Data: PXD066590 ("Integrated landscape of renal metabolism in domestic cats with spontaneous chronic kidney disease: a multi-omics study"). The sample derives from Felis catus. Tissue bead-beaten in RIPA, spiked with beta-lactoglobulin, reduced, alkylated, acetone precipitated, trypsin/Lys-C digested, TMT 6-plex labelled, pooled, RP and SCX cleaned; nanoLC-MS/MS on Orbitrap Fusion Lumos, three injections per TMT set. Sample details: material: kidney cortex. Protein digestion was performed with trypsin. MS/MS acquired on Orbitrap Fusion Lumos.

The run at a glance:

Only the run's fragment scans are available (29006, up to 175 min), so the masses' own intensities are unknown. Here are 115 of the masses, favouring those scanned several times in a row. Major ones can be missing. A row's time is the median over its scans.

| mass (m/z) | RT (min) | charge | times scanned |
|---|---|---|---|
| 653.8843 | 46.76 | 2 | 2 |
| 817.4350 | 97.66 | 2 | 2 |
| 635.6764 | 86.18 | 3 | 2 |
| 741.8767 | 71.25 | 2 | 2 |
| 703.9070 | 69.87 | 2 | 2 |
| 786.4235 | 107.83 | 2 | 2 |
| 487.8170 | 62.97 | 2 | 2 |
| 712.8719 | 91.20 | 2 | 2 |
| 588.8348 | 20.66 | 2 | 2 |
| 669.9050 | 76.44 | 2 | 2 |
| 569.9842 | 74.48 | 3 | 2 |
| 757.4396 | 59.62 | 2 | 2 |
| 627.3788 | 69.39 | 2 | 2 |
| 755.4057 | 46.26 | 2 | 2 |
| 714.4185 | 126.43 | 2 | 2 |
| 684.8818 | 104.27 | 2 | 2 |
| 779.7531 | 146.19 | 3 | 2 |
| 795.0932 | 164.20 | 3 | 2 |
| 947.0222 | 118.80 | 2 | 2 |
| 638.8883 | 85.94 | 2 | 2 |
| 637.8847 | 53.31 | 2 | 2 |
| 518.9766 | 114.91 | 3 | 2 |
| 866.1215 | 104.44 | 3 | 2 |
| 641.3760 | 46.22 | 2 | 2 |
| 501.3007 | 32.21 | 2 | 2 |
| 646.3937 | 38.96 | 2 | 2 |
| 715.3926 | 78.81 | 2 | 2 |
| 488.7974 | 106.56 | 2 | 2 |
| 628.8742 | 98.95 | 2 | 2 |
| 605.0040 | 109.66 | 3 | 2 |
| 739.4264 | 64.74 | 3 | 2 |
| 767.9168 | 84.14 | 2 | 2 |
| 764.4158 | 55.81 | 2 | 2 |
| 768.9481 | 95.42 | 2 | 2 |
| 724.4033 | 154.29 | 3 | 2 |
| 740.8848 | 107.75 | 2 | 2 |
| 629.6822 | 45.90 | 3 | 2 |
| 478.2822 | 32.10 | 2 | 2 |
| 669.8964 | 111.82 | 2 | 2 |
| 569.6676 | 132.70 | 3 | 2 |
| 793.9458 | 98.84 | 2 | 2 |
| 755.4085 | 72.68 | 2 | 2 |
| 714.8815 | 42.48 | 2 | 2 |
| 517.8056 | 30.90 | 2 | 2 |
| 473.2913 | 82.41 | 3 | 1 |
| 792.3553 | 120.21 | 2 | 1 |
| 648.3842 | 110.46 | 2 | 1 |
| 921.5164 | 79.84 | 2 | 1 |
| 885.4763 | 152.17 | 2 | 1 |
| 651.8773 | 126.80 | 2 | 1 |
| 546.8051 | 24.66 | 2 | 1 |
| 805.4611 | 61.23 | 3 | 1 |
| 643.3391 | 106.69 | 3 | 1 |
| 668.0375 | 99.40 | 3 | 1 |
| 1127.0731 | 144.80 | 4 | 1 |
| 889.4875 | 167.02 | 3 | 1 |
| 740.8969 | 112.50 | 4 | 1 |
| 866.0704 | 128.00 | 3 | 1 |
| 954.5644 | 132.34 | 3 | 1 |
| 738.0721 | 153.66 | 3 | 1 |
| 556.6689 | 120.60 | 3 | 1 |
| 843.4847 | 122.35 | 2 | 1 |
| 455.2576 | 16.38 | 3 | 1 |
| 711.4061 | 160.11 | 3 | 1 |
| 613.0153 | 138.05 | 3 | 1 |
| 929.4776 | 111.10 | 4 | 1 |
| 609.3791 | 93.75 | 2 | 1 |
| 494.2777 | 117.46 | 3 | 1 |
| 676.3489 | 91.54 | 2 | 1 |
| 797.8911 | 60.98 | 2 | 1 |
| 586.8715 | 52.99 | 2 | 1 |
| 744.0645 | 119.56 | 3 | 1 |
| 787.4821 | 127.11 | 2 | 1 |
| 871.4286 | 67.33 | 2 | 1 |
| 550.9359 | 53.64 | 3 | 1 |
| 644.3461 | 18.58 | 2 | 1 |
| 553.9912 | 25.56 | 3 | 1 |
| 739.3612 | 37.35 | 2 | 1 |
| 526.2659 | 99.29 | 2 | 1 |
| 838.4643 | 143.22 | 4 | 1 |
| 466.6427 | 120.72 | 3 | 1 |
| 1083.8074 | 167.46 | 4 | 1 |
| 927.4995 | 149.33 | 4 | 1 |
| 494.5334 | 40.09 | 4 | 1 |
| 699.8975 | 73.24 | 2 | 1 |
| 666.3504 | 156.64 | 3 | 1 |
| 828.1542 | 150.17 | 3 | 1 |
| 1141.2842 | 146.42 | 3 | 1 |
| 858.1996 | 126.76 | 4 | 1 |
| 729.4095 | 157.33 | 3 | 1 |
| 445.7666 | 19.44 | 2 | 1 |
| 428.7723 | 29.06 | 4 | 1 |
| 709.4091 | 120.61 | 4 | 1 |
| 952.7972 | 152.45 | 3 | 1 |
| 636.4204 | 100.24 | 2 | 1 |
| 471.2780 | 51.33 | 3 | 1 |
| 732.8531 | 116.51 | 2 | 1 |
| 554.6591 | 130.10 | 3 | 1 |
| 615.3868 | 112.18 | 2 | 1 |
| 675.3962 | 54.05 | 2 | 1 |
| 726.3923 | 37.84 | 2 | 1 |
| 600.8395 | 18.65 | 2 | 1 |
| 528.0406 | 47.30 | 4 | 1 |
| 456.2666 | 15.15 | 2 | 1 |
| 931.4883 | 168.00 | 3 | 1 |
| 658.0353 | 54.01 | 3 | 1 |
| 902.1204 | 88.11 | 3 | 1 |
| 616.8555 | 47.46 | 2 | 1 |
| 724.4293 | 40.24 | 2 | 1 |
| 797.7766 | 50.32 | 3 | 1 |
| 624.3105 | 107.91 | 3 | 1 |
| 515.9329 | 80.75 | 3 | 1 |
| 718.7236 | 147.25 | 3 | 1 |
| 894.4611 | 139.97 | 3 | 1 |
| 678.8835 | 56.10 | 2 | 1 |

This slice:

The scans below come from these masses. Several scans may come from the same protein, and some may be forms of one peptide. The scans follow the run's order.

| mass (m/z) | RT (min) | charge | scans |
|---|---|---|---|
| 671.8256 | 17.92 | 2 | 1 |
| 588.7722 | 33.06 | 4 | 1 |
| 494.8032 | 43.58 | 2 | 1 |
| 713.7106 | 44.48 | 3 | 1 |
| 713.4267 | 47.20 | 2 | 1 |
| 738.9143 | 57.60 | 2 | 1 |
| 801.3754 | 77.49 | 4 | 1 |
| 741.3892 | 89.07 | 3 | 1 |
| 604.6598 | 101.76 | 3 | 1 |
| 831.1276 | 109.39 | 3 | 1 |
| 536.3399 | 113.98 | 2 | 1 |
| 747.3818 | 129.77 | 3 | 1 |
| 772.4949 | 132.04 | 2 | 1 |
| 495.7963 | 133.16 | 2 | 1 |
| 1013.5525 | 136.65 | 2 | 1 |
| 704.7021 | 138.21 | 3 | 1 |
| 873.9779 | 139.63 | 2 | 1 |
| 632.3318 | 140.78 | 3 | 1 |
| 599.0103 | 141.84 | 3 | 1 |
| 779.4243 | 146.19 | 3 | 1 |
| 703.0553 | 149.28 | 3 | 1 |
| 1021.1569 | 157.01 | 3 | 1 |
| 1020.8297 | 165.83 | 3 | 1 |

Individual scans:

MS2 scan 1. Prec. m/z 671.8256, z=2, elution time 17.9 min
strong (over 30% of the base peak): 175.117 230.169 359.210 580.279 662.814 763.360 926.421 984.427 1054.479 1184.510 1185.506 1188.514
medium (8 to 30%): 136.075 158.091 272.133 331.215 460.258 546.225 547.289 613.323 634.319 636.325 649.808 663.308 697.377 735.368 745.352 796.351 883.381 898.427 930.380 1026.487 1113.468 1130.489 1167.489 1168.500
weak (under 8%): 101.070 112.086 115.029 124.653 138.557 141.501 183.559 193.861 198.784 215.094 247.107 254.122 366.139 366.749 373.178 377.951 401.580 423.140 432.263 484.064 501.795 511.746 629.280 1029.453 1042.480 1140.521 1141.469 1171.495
Annotated peaks: 175.117 (y1 +R) | 580.279 (y4 +YQN) | 796.351 (y6 +SE) | 883.381 (y7 +S) | 984.427 (y8 +T) | 359.210 (b1 +[+229.1629]-E) | 460.258 (b2 +T) | 547.289 (b3 +S) | 634.319 (b4 +S) | 763.360 (b5 +E) | 926.421 (b6 +Y) | 1054.479 (b7 +Q) | 158.091 (y1-NH3) | 272.133 (y2-NH3) | 745.352 (b5-H2O) | 331.215 (a1) | 432.263 (a2) | 735.368 (a5) | 898.427 (a6) | 1026.487 (a7) | 662.814 (prec-H2O²⁺) | 663.308 (prec-NH3²⁺) | 101.070 (immonium Q) | 112.086 (immonium R-NH3) | 136.075 (immonium Y) | 230.169 (tag ion)
Suggested sequence: [+229.1629]-ETSSEYQNR - 0.99
From: Histamine N-methyltransferase (HNMT, A0ABI7YUR2)

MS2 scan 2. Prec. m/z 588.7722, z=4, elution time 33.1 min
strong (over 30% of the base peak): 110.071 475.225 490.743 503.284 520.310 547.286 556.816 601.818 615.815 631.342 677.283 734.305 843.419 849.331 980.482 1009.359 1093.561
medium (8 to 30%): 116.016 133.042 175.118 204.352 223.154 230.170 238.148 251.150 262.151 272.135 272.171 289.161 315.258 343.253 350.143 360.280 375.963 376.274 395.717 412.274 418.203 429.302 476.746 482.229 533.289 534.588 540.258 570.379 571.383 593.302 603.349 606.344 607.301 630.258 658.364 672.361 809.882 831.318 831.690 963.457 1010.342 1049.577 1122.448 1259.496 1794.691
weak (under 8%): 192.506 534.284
Annotated peaks: 175.118 (y1 +R) | 289.161 (y2 +N) | 418.203 (y3 +E) | 475.225 (y4 +G) | 677.283 (y6 +SD) | 734.305 (y7 +G) | 849.331 (y8 +D) | 1009.359 (y9 +C[+57.0215]) | 1122.448 (y10 +I) | 1259.496 (y11 +H) | 630.258 (y11²⁺) | 343.253 (b1 +[+229.1629]-L) | 503.284 (b2 +C[+57.0215]) | 631.342 (b3 +Q) | 843.419 (b5 +PD) | 980.482 (b6 +H) | 490.743 (b6²⁺) | 1093.561 (b7 +I) | 547.286 (b7²⁺) | 615.815 (b8²⁺ +H) | 672.361 (b9²⁺ +I) | 809.882 (b11²⁺ +C[+57.0215]D) | 540.258 (b11³⁺) | 272.135 (y2-NH3) | 831.318 (y8-H2O) | 963.457 (b6-NH3) | 482.229 (b6-NH3²⁺) | 607.301 (b8-NH3²⁺) | 315.258 (a1) | 603.349 (a3) | 223.154 (int HI-CO) | 251.150 (int HI) | 350.143 (int PDH) | 110.071 (immonium H) | 133.042 (immonium C(cam)) | 230.170 (tag ion)
Suggested sequence: [+229.1629]-LC[+57.0215]QPDHIHIC[+57.0215]DGSDGENR - 0.99
From: Phosphoenolpyruvate carboxykinase, cytosolic [GTP] (PCK1, A0ABI7WKA3)

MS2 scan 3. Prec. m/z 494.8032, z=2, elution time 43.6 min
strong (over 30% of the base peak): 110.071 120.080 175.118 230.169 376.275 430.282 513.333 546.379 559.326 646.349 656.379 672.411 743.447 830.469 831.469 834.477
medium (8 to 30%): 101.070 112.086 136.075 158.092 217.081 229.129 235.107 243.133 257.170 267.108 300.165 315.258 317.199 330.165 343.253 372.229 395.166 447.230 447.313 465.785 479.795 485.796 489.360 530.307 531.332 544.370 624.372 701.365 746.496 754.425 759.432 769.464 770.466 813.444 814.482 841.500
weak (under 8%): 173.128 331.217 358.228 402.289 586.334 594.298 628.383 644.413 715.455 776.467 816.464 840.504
Annotated peaks: 175.118 (y1 +R) | 646.349 (y6) | 343.253 (b1 +[+229.1629]-L) | 430.282 (b2 +S) | 559.326 (b3 +E) | 672.411 (b4 +L) | 743.447 (b5 +A) | 814.482 (b6 +A) | 158.092 (y1-NH3) | 229.129 (y2-NH3) | 300.165 (y3-NH3) | 315.258 (a1) | 402.289 (a2) | 531.332 (a3) | 644.413 (a4) | 715.455 (a5) | 485.796 (prec-H2O²⁺) | 330.165 (int SEL) | 112.086 (immonium R-NH3) | 230.169 (tag ion)
Suggested sequence: [+229.1629]-LSELAAR - 0.95
From: LIM zinc finger domain containing 2 (LIMS2, A0ABI7YP24)

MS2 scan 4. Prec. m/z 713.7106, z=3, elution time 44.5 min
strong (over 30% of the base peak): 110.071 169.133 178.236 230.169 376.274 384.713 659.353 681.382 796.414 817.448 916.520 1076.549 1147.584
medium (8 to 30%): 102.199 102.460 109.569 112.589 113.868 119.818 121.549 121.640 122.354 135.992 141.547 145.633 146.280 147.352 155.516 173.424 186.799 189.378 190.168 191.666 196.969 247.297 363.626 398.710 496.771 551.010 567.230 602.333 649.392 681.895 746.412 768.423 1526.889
Annotated peaks: 746.412 (y7) | 817.448 (y8 +A) | 916.520 (y9 +V) | 1076.549 (y10 +C[+57.0215]) | 1147.584 (y11 +A) | 602.333 (b4) | 659.353 (b5 +G) | 796.414 (b6 +H) | 398.710 (b6²⁺) | 496.771 (b8²⁺ +PV) | 768.423 (a6) | 110.071 (immonium H) | 230.169 (tag ion)
Suggested sequence: [+229.1629]-SIGN[+0.9840]GHPVAC[+57.0215]VATTQAVAR - 0.85
From: 5-phosphohydroxy-L-lysine phospho-lyase (PHYKPL, A0ABI7ZHG5)

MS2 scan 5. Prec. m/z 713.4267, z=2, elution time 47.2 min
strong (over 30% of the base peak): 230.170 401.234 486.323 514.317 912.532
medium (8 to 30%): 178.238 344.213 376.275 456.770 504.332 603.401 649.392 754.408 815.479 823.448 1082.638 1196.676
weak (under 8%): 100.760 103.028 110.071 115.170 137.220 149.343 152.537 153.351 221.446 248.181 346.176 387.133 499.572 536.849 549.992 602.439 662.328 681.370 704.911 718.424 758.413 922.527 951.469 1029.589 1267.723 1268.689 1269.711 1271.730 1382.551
Annotated peaks: 376.275 (y1 +K[+229.1629]) | 504.332 (y2 +Q) | 603.401 (y3 +V) | 718.424 (y4 +D) | 815.479 (y5 +P) | 912.532 (y6 +P) | 456.770 (y6²⁺) | 1082.638 (y8 +GL) | 344.213 (b1 +[+229.1629]-N) | 401.234 (b2 +G) | 514.317 (b3 +L) | 823.448 (b6 +PPD) | 486.323 (a3) | 704.911 (prec-NH3²⁺) | 230.170 (tag ion)
Suggested sequence: [+229.1629]-NGLPPDVQK[+229.1629] - 0.99
From: Retinol binding protein 4 (RBP4, M5AXY1)

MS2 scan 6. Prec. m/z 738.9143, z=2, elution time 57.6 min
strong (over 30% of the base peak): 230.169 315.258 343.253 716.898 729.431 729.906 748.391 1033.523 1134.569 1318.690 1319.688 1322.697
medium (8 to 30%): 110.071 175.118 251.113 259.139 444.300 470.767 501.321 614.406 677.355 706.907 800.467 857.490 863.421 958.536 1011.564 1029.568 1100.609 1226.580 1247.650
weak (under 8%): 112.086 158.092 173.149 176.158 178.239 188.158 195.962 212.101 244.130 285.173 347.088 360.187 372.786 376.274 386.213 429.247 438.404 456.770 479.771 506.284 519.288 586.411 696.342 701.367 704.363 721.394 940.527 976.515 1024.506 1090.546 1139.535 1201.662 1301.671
Annotated peaks: 175.118 (y1 +R) | 519.288 (y5) | 677.355 (y7 +GT) | 748.391 (y8 +A) | 863.421 (y9 +D) | 1033.523 (y11 +GL) | 1134.569 (y12 +T) | 343.253 (b1 +[+229.1629]-L) | 444.300 (b2 +T) | 501.321 (b3 +G) | 614.406 (b4 +L) | 729.431 (b5 +D) | 800.467 (b6 +A) | 857.490 (b7 +G) | 958.536 (b8 +T) | 1029.568 (b9 +A) | 1100.609 (b10 +A) | 1201.662 (b11 +T) | 158.092 (y1-NH3) | 259.139 (y2-NH3) | 360.187 (y3-NH3) | 940.527 (b8-H2O) | 1011.564 (b9-H2O) | 315.258 (a1) | 586.411 (a4) | 729.906 (prec-H2O²⁺) | 244.130 (int TAA) | 112.086 (immonium R-NH3) | 230.169 (tag ion)
Suggested sequence: [+229.1629]-LTGLDAGTAATTR - 0.99
From: Solute carrier family 26 member 1 (SLC26A1, A0ABI7VVQ9)

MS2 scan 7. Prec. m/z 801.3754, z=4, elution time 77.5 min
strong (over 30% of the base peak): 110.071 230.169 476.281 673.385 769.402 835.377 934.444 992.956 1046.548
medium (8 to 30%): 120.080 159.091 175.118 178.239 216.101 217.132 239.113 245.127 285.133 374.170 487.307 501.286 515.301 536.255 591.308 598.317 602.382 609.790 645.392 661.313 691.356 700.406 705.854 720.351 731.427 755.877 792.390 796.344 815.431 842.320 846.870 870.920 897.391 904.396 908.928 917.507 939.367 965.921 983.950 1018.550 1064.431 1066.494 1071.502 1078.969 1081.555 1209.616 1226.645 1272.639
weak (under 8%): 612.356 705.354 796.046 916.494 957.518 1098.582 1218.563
Annotated peaks: 175.118 (y1 +R) | 476.281 (y4 +TTV) | 591.308 (y5 +D) | 720.351 (y6 +E) | 835.377 (y7 +D) | 934.444 (y8 +V) | 1071.502 (y9 +H) | 536.255 (y9²⁺) | 1218.563 (y10 +F) | 609.790 (y10²⁺) | 796.344 (y13²⁺ +EED) | 846.870 (y14²⁺ +T) | 897.391 (y15²⁺ +T) | 965.921 (y16²⁺ +H) | 1078.969 (y18²⁺ +PE) | 673.385 (b3 +WEK[+229.1629]) | 917.507 (b5 +PF) | 1046.548 (b6 +E) | 1272.639 (b8 +PE) | 705.354 (b9²⁺ +H) | 755.877 (b10²⁺ +T) | 870.920 (b12²⁺ +TE) | 992.956 (b14²⁺ +ED) | 1066.494 (b15²⁺ +F) | 983.950 (b14-H2O²⁺) | 645.392 (a3) | 1018.550 (a6) | 217.132 (int PF-CO) | 239.113 (int HT) | 245.127 (int PF) | 285.133 (int FH) | 374.170 (int PFE) | 487.307 (int EK[+229.1629]) | 602.382 (int K[+229.1629]PF) | 731.427 (int EK[+229.1629]PF) | 110.071 (immonium H) | 120.080 (immonium F) | 159.091 (immonium W) | 230.169 (tag ion) | 705.854 (b9²⁺ M+1)
Suggested sequence: WEK[+229.1629]PFEPEHTTEEDFHVDEDTTVR - 0.99
From: Serpin domain-containing protein (SERPINA4, A0ABI7Y024)

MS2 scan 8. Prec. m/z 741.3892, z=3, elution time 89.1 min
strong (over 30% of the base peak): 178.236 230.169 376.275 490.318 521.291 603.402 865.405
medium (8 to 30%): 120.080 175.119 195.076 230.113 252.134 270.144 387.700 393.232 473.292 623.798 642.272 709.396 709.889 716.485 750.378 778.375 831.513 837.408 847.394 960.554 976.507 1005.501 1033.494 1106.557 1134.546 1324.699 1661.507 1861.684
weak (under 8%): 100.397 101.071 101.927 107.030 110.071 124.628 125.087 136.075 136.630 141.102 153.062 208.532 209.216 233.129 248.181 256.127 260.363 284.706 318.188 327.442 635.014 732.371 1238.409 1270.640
Annotated peaks: 376.275 (y1 +K[+229.1629]) | 490.318 (y2 +N) | 603.402 (y3 +I) | 716.485 (y4 +L) | 831.513 (y5 +D) | 960.554 (y6 +E) | 393.232 (b1 +[+229.1629]-Y) | 521.291 (b2 +Q) | 778.375 (b4 +PC[+57.0215]) | 865.405 (b5 +S) | 1033.494 (b7 +PA) | 1134.546 (b8 +T) | 473.292 (y2-NH3) | 847.394 (b5-H2O) | 750.378 (a4) | 837.408 (a5) | 1005.501 (a7) | 230.113 (int TQ) | 252.134 (int PAT-H2O) | 256.127 (int SPA) | 270.144 (int PAT) | 642.272 (int PATQED) | 101.071 (immonium Q) | 136.075 (immonium Y) | 230.169 (tag ion)
Suggested sequence: [+229.1629]-YQPC[+57.0215]SPATQEDLINK[+229.1629] - 0.99
From: Elongation factor G, mitochondrial (GFM1, A0ABI7WXX5)

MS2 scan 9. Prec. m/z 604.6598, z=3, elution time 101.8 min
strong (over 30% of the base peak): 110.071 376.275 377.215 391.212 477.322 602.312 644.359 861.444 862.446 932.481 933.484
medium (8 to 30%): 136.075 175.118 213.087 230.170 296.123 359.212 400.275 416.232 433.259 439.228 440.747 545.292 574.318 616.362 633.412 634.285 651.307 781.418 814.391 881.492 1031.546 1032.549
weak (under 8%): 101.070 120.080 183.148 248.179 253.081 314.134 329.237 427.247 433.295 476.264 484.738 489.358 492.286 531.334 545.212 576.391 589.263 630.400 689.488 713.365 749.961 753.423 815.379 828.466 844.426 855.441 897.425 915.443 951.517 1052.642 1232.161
Annotated peaks: 175.118 (y1 +R) | 439.228 (y3 +TY) | 651.307 (y5 +PD) | 861.444 (y7 +PL) | 932.481 (y8 +A) | 1031.546 (y9 +V) | 359.212 (b1 +[+229.1629]-E) | 545.292 (b2 +W) | 644.359 (b3 +V) | 781.418 (b4 +H) | 391.212 (b4²⁺) | 440.747 (b5²⁺ +V) | 951.517 (b6 +A) | 476.264 (b6²⁺) | 634.285 (y5-NH3) | 616.362 (a3) | 753.423 (a4) | 213.087 (int PD) | 296.123 (int PDT-H2O) | 314.134 (int PDT) | 110.071 (immonium H) | 136.075 (immonium Y) | 230.170 (tag ion) | 862.446 (y7 M+1) | 933.484 (y8 M+1)
Suggested sequence: [+229.1629]-EWVHVAPLPDTYR - 0.99
From: 5-phosphohydroxy-L-lysine phospho-lyase (PHYKPL, A0ABI7ZHG5)

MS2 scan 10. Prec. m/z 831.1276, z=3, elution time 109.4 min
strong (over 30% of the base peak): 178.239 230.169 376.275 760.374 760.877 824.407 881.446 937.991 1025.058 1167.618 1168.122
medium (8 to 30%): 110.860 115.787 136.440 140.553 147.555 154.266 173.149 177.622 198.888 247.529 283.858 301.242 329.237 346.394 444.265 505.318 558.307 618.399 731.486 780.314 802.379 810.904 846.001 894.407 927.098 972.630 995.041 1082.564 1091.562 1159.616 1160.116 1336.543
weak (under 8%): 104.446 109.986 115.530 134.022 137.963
Annotated peaks: 376.275 (y1 +K[+229.1629]) | 505.318 (y2 +E) | 618.399 (y3 +L) | 731.486 (y4 +L) | 972.630 (y6 +QI) | 329.237 (b1 +[+229.1629]-V) | 444.265 (b2 +D) | 558.307 (b3 +N) | 802.379 (b5 +ED) | 760.374 (b9²⁺) | 824.407 (b10²⁺ +Q) | 301.242 (a1) | 230.169 (tag ion) | 760.877 (b9²⁺ M+1)
Suggested sequence: [+229.1629]-VDNEDMNK[+229.1629]DQILLEK[+229.1629] - 0.99
From: Septin (SEPTIN2, A0ABI7XG04)

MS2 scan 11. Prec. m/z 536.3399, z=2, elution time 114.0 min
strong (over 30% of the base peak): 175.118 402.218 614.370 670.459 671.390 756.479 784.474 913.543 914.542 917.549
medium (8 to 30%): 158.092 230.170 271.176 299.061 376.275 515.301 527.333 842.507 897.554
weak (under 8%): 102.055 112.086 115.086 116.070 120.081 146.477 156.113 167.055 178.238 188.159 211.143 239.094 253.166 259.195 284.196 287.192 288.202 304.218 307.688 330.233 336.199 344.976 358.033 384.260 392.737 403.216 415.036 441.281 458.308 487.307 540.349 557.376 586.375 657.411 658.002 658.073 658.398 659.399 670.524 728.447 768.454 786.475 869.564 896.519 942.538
Annotated peaks: 175.118 (y1 +R) | 288.202 (y2 +L) | 458.308 (y4 +GL) | 557.376 (y5 +V) | 670.459 (y6 +L) | 287.192 (b1 +[+229.1629]-G) | 402.218 (b2 +D) | 515.301 (b3 +L) | 614.370 (b4 +V) | 671.390 (b5 +G) | 784.474 (b6 +L) | 897.554 (b7 +L) | 158.092 (y1-NH3) | 271.176 (y2-NH3) | 384.260 (y3-NH3) | 441.281 (y4-NH3) | 540.349 (y5-NH3) | 768.454 (y7-NH3) | 259.195 (a1) | 487.307 (a3) | 586.375 (a4) | 756.479 (a6) | 869.564 (a7) | 527.333 (prec-H2O²⁺) | 284.196 (int GLL) | 112.086 (immonium R-NH3) | 230.170 (tag ion)
Suggested sequence: [+229.1629]-GDLVGLLR - 0.99
From: Phospholysine phosphohistidine inorganic pyrophosphate phosphatase (LHPP, A0ABI7WQA4)

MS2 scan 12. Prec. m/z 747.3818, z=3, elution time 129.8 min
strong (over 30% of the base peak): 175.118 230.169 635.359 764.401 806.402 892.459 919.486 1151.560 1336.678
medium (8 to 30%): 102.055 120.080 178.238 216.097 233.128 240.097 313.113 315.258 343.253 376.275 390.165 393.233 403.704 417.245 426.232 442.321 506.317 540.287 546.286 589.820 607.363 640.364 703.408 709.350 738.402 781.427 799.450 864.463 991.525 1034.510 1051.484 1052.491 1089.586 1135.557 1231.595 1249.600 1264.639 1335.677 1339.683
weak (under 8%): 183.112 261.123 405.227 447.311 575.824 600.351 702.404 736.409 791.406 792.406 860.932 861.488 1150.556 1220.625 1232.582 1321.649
Annotated peaks: 175.118 (y1 +R) | 417.245 (y3 +IE) | 546.286 (y4 +E) | 709.350 (y5 +Y) | 806.402 (y6 +P) | 403.704 (y6²⁺) | 919.486 (y7 +L) | 1034.510 (y8 +D) | 1135.557 (y9 +T) | 1249.600 (y10 +N) | 393.233 (b1 +[+229.1629]-Y) | 506.317 (b2 +L) | 635.359 (b3 +E) | 764.401 (b4 +E) | 892.459 (b5 +Q) | 991.525 (b6 +V) | 1321.649 (b9 +NTD) | 1231.595 (y10-H2O) | 1232.582 (y10-NH3) | 607.363 (a3) | 736.409 (a4) | 864.463 (a5) | 216.097 (int NT) | 233.128 (int PY-CO) | 261.123 (int PY) | 390.165 (int PYE) | 102.055 (immonium E) | 230.169 (tag ion)
Suggested sequence: [+229.1629]-YLEEQVNTDLPYEIER - 0.99
From: Phosphoenolpyruvate carboxykinase, cytosolic [GTP] (PCK1, A0ABI7WKA3)

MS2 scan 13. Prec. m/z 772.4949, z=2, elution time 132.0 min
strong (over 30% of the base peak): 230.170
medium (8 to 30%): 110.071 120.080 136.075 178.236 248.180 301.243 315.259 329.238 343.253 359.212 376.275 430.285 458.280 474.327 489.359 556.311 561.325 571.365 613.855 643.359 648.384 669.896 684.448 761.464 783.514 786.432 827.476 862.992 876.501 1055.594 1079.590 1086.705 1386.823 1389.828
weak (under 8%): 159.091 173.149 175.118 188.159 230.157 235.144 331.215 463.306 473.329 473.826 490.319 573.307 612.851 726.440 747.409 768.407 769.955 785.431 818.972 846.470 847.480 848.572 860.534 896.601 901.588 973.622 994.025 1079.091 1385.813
Annotated peaks: 376.275 (y1 +K[+229.1629]) | 490.319 (y2 +N) | 648.384 (y4 +SA) | 761.464 (y5 +L) | 860.534 (y6 +V) | 973.622 (y7 +L) | 1086.705 (y8 +L) | 359.212 (b1 +[+229.1629]-E) | 458.280 (b2 +V) | 571.365 (b3 +L) | 684.448 (b4 +L) | 783.514 (b5 +V) | 896.601 (b6 +L) | 331.215 (a1) | 430.285 (a2) | 230.170 (tag ion)
Suggested sequence: [+229.1629]-EVLLVLSANK[+229.1629] - 0.99
From: Endoglin (ENG, A0ABI8ALR9)

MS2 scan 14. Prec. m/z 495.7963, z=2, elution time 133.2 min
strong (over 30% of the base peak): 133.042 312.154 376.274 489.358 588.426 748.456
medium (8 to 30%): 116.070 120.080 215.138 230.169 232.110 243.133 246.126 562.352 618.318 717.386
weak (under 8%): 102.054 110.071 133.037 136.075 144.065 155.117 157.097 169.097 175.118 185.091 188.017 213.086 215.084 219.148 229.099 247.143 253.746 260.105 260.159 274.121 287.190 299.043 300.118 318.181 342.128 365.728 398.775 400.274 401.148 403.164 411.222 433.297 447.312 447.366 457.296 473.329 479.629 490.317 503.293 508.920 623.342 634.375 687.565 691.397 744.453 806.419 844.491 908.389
Annotated peaks: none
Suggested sequence: no confident match

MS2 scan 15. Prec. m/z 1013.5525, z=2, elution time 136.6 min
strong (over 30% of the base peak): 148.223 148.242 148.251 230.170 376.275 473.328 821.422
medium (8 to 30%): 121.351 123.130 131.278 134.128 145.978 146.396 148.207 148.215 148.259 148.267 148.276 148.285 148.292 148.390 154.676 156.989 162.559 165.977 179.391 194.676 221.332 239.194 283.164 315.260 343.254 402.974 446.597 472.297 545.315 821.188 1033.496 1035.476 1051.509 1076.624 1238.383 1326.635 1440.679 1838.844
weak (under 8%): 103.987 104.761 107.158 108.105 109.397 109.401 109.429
Annotated peaks: 376.275 (y1 +K[+229.1629]) | 473.328 (y2 +P) | 1076.624 (y8) | 343.254 (b1 +[+229.1629]-L) | 472.297 (b2 +E) | 821.422 (b5 +FSD) | 1051.509 (b7 +ET) | 1326.635 (b10 +FGA) | 1440.679 (b11 +N) | 1033.496 (b7-H2O) | 315.260 (a1) | 230.170 (tag ion)
Suggested sequence: [+229.1629]-LEFSDETFGANIPK[+229.1629] - 0.99
From: Elongation factor G, mitochondrial (GFM1, A0ABI7WXX5)

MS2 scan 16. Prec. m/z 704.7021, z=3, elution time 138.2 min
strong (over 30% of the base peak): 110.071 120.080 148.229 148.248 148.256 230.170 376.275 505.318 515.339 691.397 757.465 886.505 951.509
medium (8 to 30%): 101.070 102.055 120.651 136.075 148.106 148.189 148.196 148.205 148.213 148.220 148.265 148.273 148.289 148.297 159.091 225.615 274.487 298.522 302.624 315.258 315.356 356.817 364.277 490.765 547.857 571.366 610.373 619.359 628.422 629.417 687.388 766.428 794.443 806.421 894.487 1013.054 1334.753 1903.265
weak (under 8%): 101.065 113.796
Annotated peaks: 376.275 (y1 +K[+229.1629]) | 505.318 (y2 +E) | 691.397 (y3 +W) | 806.421 (y4 +D) | 515.339 (b3 +[+229.1629]-SVV) | 628.422 (b4 +I) | 757.465 (b5 +E) | 886.505 (b6 +E) | 102.055 (immonium E) | 120.080 (immonium F) | 159.091 (immonium W) | 230.170 (tag ion)
Suggested sequence: [+229.1629]-SVVIEEFN[+0.9840]GTDWEK[+229.1629] - 0.90
From: CENP-V/GFA domain-containing protein (A0ABI7ZC45)

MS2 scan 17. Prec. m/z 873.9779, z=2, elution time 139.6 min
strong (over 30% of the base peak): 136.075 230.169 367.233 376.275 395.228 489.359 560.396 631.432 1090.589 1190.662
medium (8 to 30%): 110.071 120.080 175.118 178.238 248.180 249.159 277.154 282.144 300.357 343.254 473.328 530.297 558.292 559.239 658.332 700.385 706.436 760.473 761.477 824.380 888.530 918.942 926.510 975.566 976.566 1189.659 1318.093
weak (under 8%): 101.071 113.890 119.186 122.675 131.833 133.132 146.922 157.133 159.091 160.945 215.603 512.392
Annotated peaks: none
Suggested sequence: unknown

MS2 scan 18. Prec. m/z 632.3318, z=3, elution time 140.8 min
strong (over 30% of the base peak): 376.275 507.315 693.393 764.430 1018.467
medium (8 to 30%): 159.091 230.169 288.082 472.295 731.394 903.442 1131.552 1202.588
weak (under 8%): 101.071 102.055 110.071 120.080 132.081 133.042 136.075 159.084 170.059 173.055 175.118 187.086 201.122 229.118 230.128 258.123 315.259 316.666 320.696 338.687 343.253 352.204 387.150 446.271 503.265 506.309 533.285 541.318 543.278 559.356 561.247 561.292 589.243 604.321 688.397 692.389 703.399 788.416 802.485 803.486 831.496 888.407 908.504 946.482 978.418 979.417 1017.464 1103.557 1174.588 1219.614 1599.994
Annotated peaks: 376.275 (y1 +K[+229.1629]) | 507.315 (y2 +M) | 693.393 (y3 +W) | 764.430 (y4 +A) | 343.253 (b1 +[+229.1629]-I) | 472.295 (b2 +E) | 731.394 (b4 +C[+57.0215]V) | 788.416 (b5 +G) | 903.442 (b6 +D) | 1018.467 (b7 +D) | 1131.552 (b8 +I) | 1202.588 (b9 +A) | 338.687 (y3-NH3²⁺) | 315.259 (a1) | 703.399 (a4) | 1103.557 (a8) | 1174.588 (a9) | 173.055 (int GD) | 201.122 (int DI-CO) | 229.118 (int DI) | 230.128 (int AW-CO) | 258.123 (int AW) | 288.082 (int GDD) | 387.150 (int VGDD) | 102.055 (immonium E) | 133.042 (immonium C(cam)) | 159.091 (immonium W) | 230.169 (tag ion)
Suggested sequence: [+229.1629]-IEC[+57.0215]VGDDIAWMK[+229.1629] - 0.99
From: Phosphoenolpyruvate carboxykinase, cytosolic [GTP] (PCK1, A0ABI7WKA3)

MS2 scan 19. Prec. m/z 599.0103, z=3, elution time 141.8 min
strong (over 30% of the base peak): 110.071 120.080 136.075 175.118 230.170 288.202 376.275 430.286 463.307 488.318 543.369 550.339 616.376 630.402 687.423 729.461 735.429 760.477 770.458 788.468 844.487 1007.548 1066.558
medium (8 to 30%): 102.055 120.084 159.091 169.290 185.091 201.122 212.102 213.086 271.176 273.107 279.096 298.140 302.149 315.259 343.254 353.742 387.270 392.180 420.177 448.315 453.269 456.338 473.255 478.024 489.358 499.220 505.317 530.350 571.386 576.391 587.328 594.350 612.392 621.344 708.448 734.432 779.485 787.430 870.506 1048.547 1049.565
Annotated peaks: 175.118 (y1 +R) | 288.202 (y2 +L) | 387.270 (y3 +V) | 488.318 (y4 +T) | 616.376 (y5 +Q) | 729.461 (y6 +L) | 844.487 (y7 +D) | 1007.548 (y8 +Y) | 343.254 (b1 +[+229.1629]-L) | 430.286 (b2 +S) | 543.369 (b3 +I) | 630.402 (b4 +S) | 687.423 (b5 +G) | 788.468 (b6 +T) | 1066.558 (b8 +YD) | 271.176 (y2-NH3) | 612.392 (b4-H2O) | 770.458 (b6-H2O) | 1048.547 (b8-H2O) | 315.259 (a1) | 760.477 (a6) | 201.122 (int SI) | 279.096 (int YD) | 392.180 (int YDL) | 136.075 (immonium Y) | 230.170 (tag ion)
Suggested sequence: [+229.1629]-LSISGTYDLQTVLR - 0.99
From: Serpin domain-containing protein (SERPINA4, A0ABI7Y024)

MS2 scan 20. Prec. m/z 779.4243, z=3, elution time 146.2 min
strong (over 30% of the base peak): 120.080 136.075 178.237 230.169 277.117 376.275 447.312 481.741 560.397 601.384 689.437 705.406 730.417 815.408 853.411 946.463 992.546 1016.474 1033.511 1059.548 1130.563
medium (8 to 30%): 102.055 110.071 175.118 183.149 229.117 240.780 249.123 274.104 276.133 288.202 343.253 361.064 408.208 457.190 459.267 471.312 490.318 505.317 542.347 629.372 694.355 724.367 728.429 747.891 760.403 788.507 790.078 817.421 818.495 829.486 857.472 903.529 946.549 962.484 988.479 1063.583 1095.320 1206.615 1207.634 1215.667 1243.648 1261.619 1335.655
Annotated peaks: 376.275 (y1 +K[+229.1629]) | 490.318 (y2 +N) | 705.406 (y4 +SQ) | 818.495 (y5 +I) | 946.549 (y6 +Q) | 343.253 (b1 +[+229.1629]-L) | 471.312 (b2 +Q) | 542.347 (b3 +A) | 728.429 (b4 +W) | 857.472 (b5 +E) | 1130.563 (b8 +SEG) | 1243.648 (b9 +L) | 274.104 (int SEG) | 102.055 (immonium E) | 120.080 (immonium F) | 230.169 (tag ion)
Suggested sequence: [+229.1629]-LQAWESEGLFQISQNK[+229.1629] - 0.99
From: UDP-N-acetylglucosamine pyrophosphorylase 1 (UAP1, A0ABI7X729)
Probably co-isolated: [+229.1629]-TTYEEYLGSAYVTAVGNLR, 3+, precursor 779.40. Ions: 175.118 (y1) | 288.202 (y2) | 459.267 (y4) | 629.372 (y6) | 724.367 (b4) | 730.417 (y7) | 829.486 (y8) | 853.411 (b5) | 992.546 (y9) | 1016.474 (b6) | 1063.583 (y10) | 1207.634 (y12)

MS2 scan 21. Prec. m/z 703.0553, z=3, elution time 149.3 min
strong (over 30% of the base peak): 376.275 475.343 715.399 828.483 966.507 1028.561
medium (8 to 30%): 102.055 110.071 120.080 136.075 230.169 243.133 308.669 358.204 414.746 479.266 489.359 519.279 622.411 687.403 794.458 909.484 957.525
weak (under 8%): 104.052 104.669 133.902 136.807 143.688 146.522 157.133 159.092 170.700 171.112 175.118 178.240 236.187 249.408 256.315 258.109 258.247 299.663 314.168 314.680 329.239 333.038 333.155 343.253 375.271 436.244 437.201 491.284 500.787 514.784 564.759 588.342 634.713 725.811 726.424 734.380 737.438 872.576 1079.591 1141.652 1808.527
Annotated peaks: 376.275 (y1 +K[+229.1629]) | 475.343 (y2 +V) | 622.411 (y3 +F) | 737.438 (y4 +D) | 794.458 (y5 +G) | 909.484 (y6 +D) | 966.507 (y7 +G) | 1079.591 (y8 +L) | 519.279 (b3 +[+229.1629]-MGT) | 715.399 (b5 +PV) | 828.483 (b6 +L) | 957.525 (b7 +E) | 1028.561 (b8 +A) | 1141.652 (b9 +L) | 491.284 (a3) | 687.403 (a5) | 171.112 (int LG) | 243.133 (int LE) | 314.168 (int LEA) | 102.055 (immonium E) | 104.052 (immonium M) | 120.080 (immonium F) | 230.169 (tag ion)
Suggested sequence: [+229.1629]-MGTPVLEALGDGDFVK[+229.1629] - 0.99
From: Phosphoenolpyruvate carboxykinase, cytosolic [GTP] (PCK1, A0ABI7WKA3)

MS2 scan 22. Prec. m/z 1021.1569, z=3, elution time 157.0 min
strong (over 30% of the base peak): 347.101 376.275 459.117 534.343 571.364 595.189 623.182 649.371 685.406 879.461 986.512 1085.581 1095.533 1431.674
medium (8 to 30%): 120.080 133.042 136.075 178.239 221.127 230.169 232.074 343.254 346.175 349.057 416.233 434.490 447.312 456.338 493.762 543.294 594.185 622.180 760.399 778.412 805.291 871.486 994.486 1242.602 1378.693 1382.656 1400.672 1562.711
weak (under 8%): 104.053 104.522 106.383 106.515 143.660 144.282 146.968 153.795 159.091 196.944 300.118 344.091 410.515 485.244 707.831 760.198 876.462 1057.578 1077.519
Annotated peaks: 376.275 (y1 +K[+229.1629]) | 447.312 (y2 +A) | 534.343 (y3 +S) | 649.371 (y4 +D) | 778.412 (y5 +E) | 879.461 (y6 +T) | 994.486 (y7 +D) | 1095.533 (y8 +T) | 1242.602 (y9 +F) | 1400.672 (y11 +GT) | 343.254 (b1 +[+229.1629]-L) | 456.338 (b2 +L) | 571.364 (b3 +N[+0.9840]) | 685.406 (b4 +N) | 871.486 (b5 +W) | 986.512 (b6 +D) | 1085.581 (b7 +V) | 1431.674 (b10 +C[+57.0215]AD) | 1562.711 (b11 +M) | 760.399 (y5-H2O) | 1077.519 (y8-H2O) | 1382.656 (y11-H2O) | 232.074 (int C[+57.0215]A) | 347.101 (int C[+57.0215]AD) | 104.053 (immonium M) | 120.080 (immonium F) | 133.042 (immonium C(cam)) | 159.091 (immonium W) | 230.169 (tag ion)
Suggested sequence: [+229.1629]-LLN[+0.9840]NWDVC[+57.0215]ADMVGTFTDTEDSAK[+229.1629] - 0.95
From: Retinol binding protein 4 (RBP4, M5AXY1)

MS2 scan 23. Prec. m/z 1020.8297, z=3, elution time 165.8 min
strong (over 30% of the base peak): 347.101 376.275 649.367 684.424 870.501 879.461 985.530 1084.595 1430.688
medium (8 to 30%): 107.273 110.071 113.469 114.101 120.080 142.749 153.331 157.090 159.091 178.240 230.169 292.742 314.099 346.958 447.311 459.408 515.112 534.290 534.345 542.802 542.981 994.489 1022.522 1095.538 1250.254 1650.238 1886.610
Compared with scan 22, the neutral mass is about 0.98 Da lighter. Shared peaks include scan 22's y1, y2, y3, y4, y6, y7 and y8. Shifted by that mass: that scan's b4 to 684.424, b5 to 870.501, b6 to 985.530, b7 to 1084.595, b10 to 1430.688.
Annotated peaks: 376.275 (y1 +K[+229.1629]) | 447.311 (y2 +A) | 534.345 (y3 +S) | 649.367 (y4 +D) | 879.461 (y6 +TE) | 994.489 (y7 +D) | 1095.538 (y8 +T) | 684.424 (b4) | 870.501 (b5 +W) | 985.530 (b6 +D) | 1084.595 (b7 +V) | 1430.688 (b10 +C[+57.0215]AD) | 347.101 (int C[+57.0215]AD) | 120.080 (immonium F) | 159.091 (immonium W) | 230.169 (tag ion)
Suggested sequence: [+229.1629]-LLNNWDVC[+57.0215]ADMVGTFTDTEDSAK[+229.1629] - 0.99
From: Retinol binding protein 4 (RBP4, M5AXY1)

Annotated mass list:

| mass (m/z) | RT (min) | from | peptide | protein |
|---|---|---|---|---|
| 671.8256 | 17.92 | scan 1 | [+229.1629]-ETSSEYQNR | HNMT |
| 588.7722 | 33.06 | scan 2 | [+229.1629]-LC[+57.0215]QPDHIHIC[+57.0215]DGSDGENR | PCK1 |
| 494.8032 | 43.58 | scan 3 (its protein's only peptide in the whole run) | [+229.1629]-LSELAAR | LIMS2 (rests on one peptide) |
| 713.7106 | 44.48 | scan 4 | [+229.1629]-SIGN[+0.9840]GHPVAC[+57.0215]VATTQAVAR | PHYKPL |
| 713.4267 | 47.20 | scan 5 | [+229.1629]-NGLPPDVQK[+229.1629] | RBP4 |
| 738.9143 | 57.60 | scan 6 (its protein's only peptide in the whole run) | [+229.1629]-LTGLDAGTAATTR | SLC26A1 (rests on one peptide) |
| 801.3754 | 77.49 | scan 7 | WEK[+229.1629]PFEPEHTTEEDFHVDEDTTVR | SERPINA4 |
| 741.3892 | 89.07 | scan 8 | [+229.1629]-YQPC[+57.0215]SPATQEDLINK[+229.1629] | GFM1 |
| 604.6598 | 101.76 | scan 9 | [+229.1629]-EWVHVAPLPDTYR | PHYKPL |
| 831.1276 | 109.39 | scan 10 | [+229.1629]-VDNEDMNK[+229.1629]DQILLEK[+229.1629] | SEPTIN2 |
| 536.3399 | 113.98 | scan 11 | [+229.1629]-GDLVGLLR | LHPP |
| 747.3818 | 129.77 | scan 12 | [+229.1629]-YLEEQVNTDLPYEIER | PCK1 |
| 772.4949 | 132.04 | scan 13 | [+229.1629]-EVLLVLSANK[+229.1629] | ENG |
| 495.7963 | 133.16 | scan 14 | unlabelled | - |
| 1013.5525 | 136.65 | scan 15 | [+229.1629]-LEFSDETFGANIPK[+229.1629] | GFM1 |
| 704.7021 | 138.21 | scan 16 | [+229.1629]-SVVIEEFN[+0.9840]GTDWEK[+229.1629] | CENP-V/GFA domain-containing protein (A0ABI7ZC45) |
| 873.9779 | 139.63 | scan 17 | unlabelled | - |
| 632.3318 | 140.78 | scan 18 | [+229.1629]-IEC[+57.0215]VGDDIAWMK[+229.1629] | PCK1 |
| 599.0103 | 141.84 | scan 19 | [+229.1629]-LSISGTYDLQTVLR | SERPINA4 |
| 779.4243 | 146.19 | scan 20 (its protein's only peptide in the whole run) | [+229.1629]-LQAWESEGLFQISQNK[+229.1629] | UAP1 (rests on one peptide) |
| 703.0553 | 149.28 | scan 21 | [+229.1629]-MGTPVLEALGDGDFVK[+229.1629] | PCK1 |
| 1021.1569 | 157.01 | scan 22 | [+229.1629]-LLN[+0.9840]NWDVC[+57.0215]ADMVGTFTDTEDSAK[+229.1629] | RBP4 |
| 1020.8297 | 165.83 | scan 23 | [+229.1629]-LLNNWDVC[+57.0215]ADMVGTFTDTEDSAK[+229.1629] | RBP4 |

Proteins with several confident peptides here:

- Scans 2, 12, 18 and 21: 4 peptides of Phosphoenolpyruvate carboxykinase, cytosolic [GTP] (PCK1, A0ABI7WKA3). These scans cover residues 37-54, 176-191, 305-316 and 595-610 of its 622 residues.
- Scans 4 and 9: 2 peptides of 5-phosphohydroxy-L-lysine phospho-lyase (PHYKPL, A0ABI7ZHG5). These scans cover residues 290-302 and 406-424 of its 577 residues.
- Scans 5, 22 and 23: 2 peptides of Retinol binding protein 4 (RBP4, M5AXY1). These scans cover residues 81-103 and 160-168 of its 201 residues.
- Scans 7 and 19: 2 peptides of Serpin domain-containing protein (SERPINA4, A0ABI7Y024). These scans cover residues 285-308 and 382-395 of its 500 residues.
- Scans 8 and 15: 2 peptides of Elongation factor G, mitochondrial (GFM1, A0ABI7WXX5). These scans cover residues 570-583 and 723-737 of its 754 residues.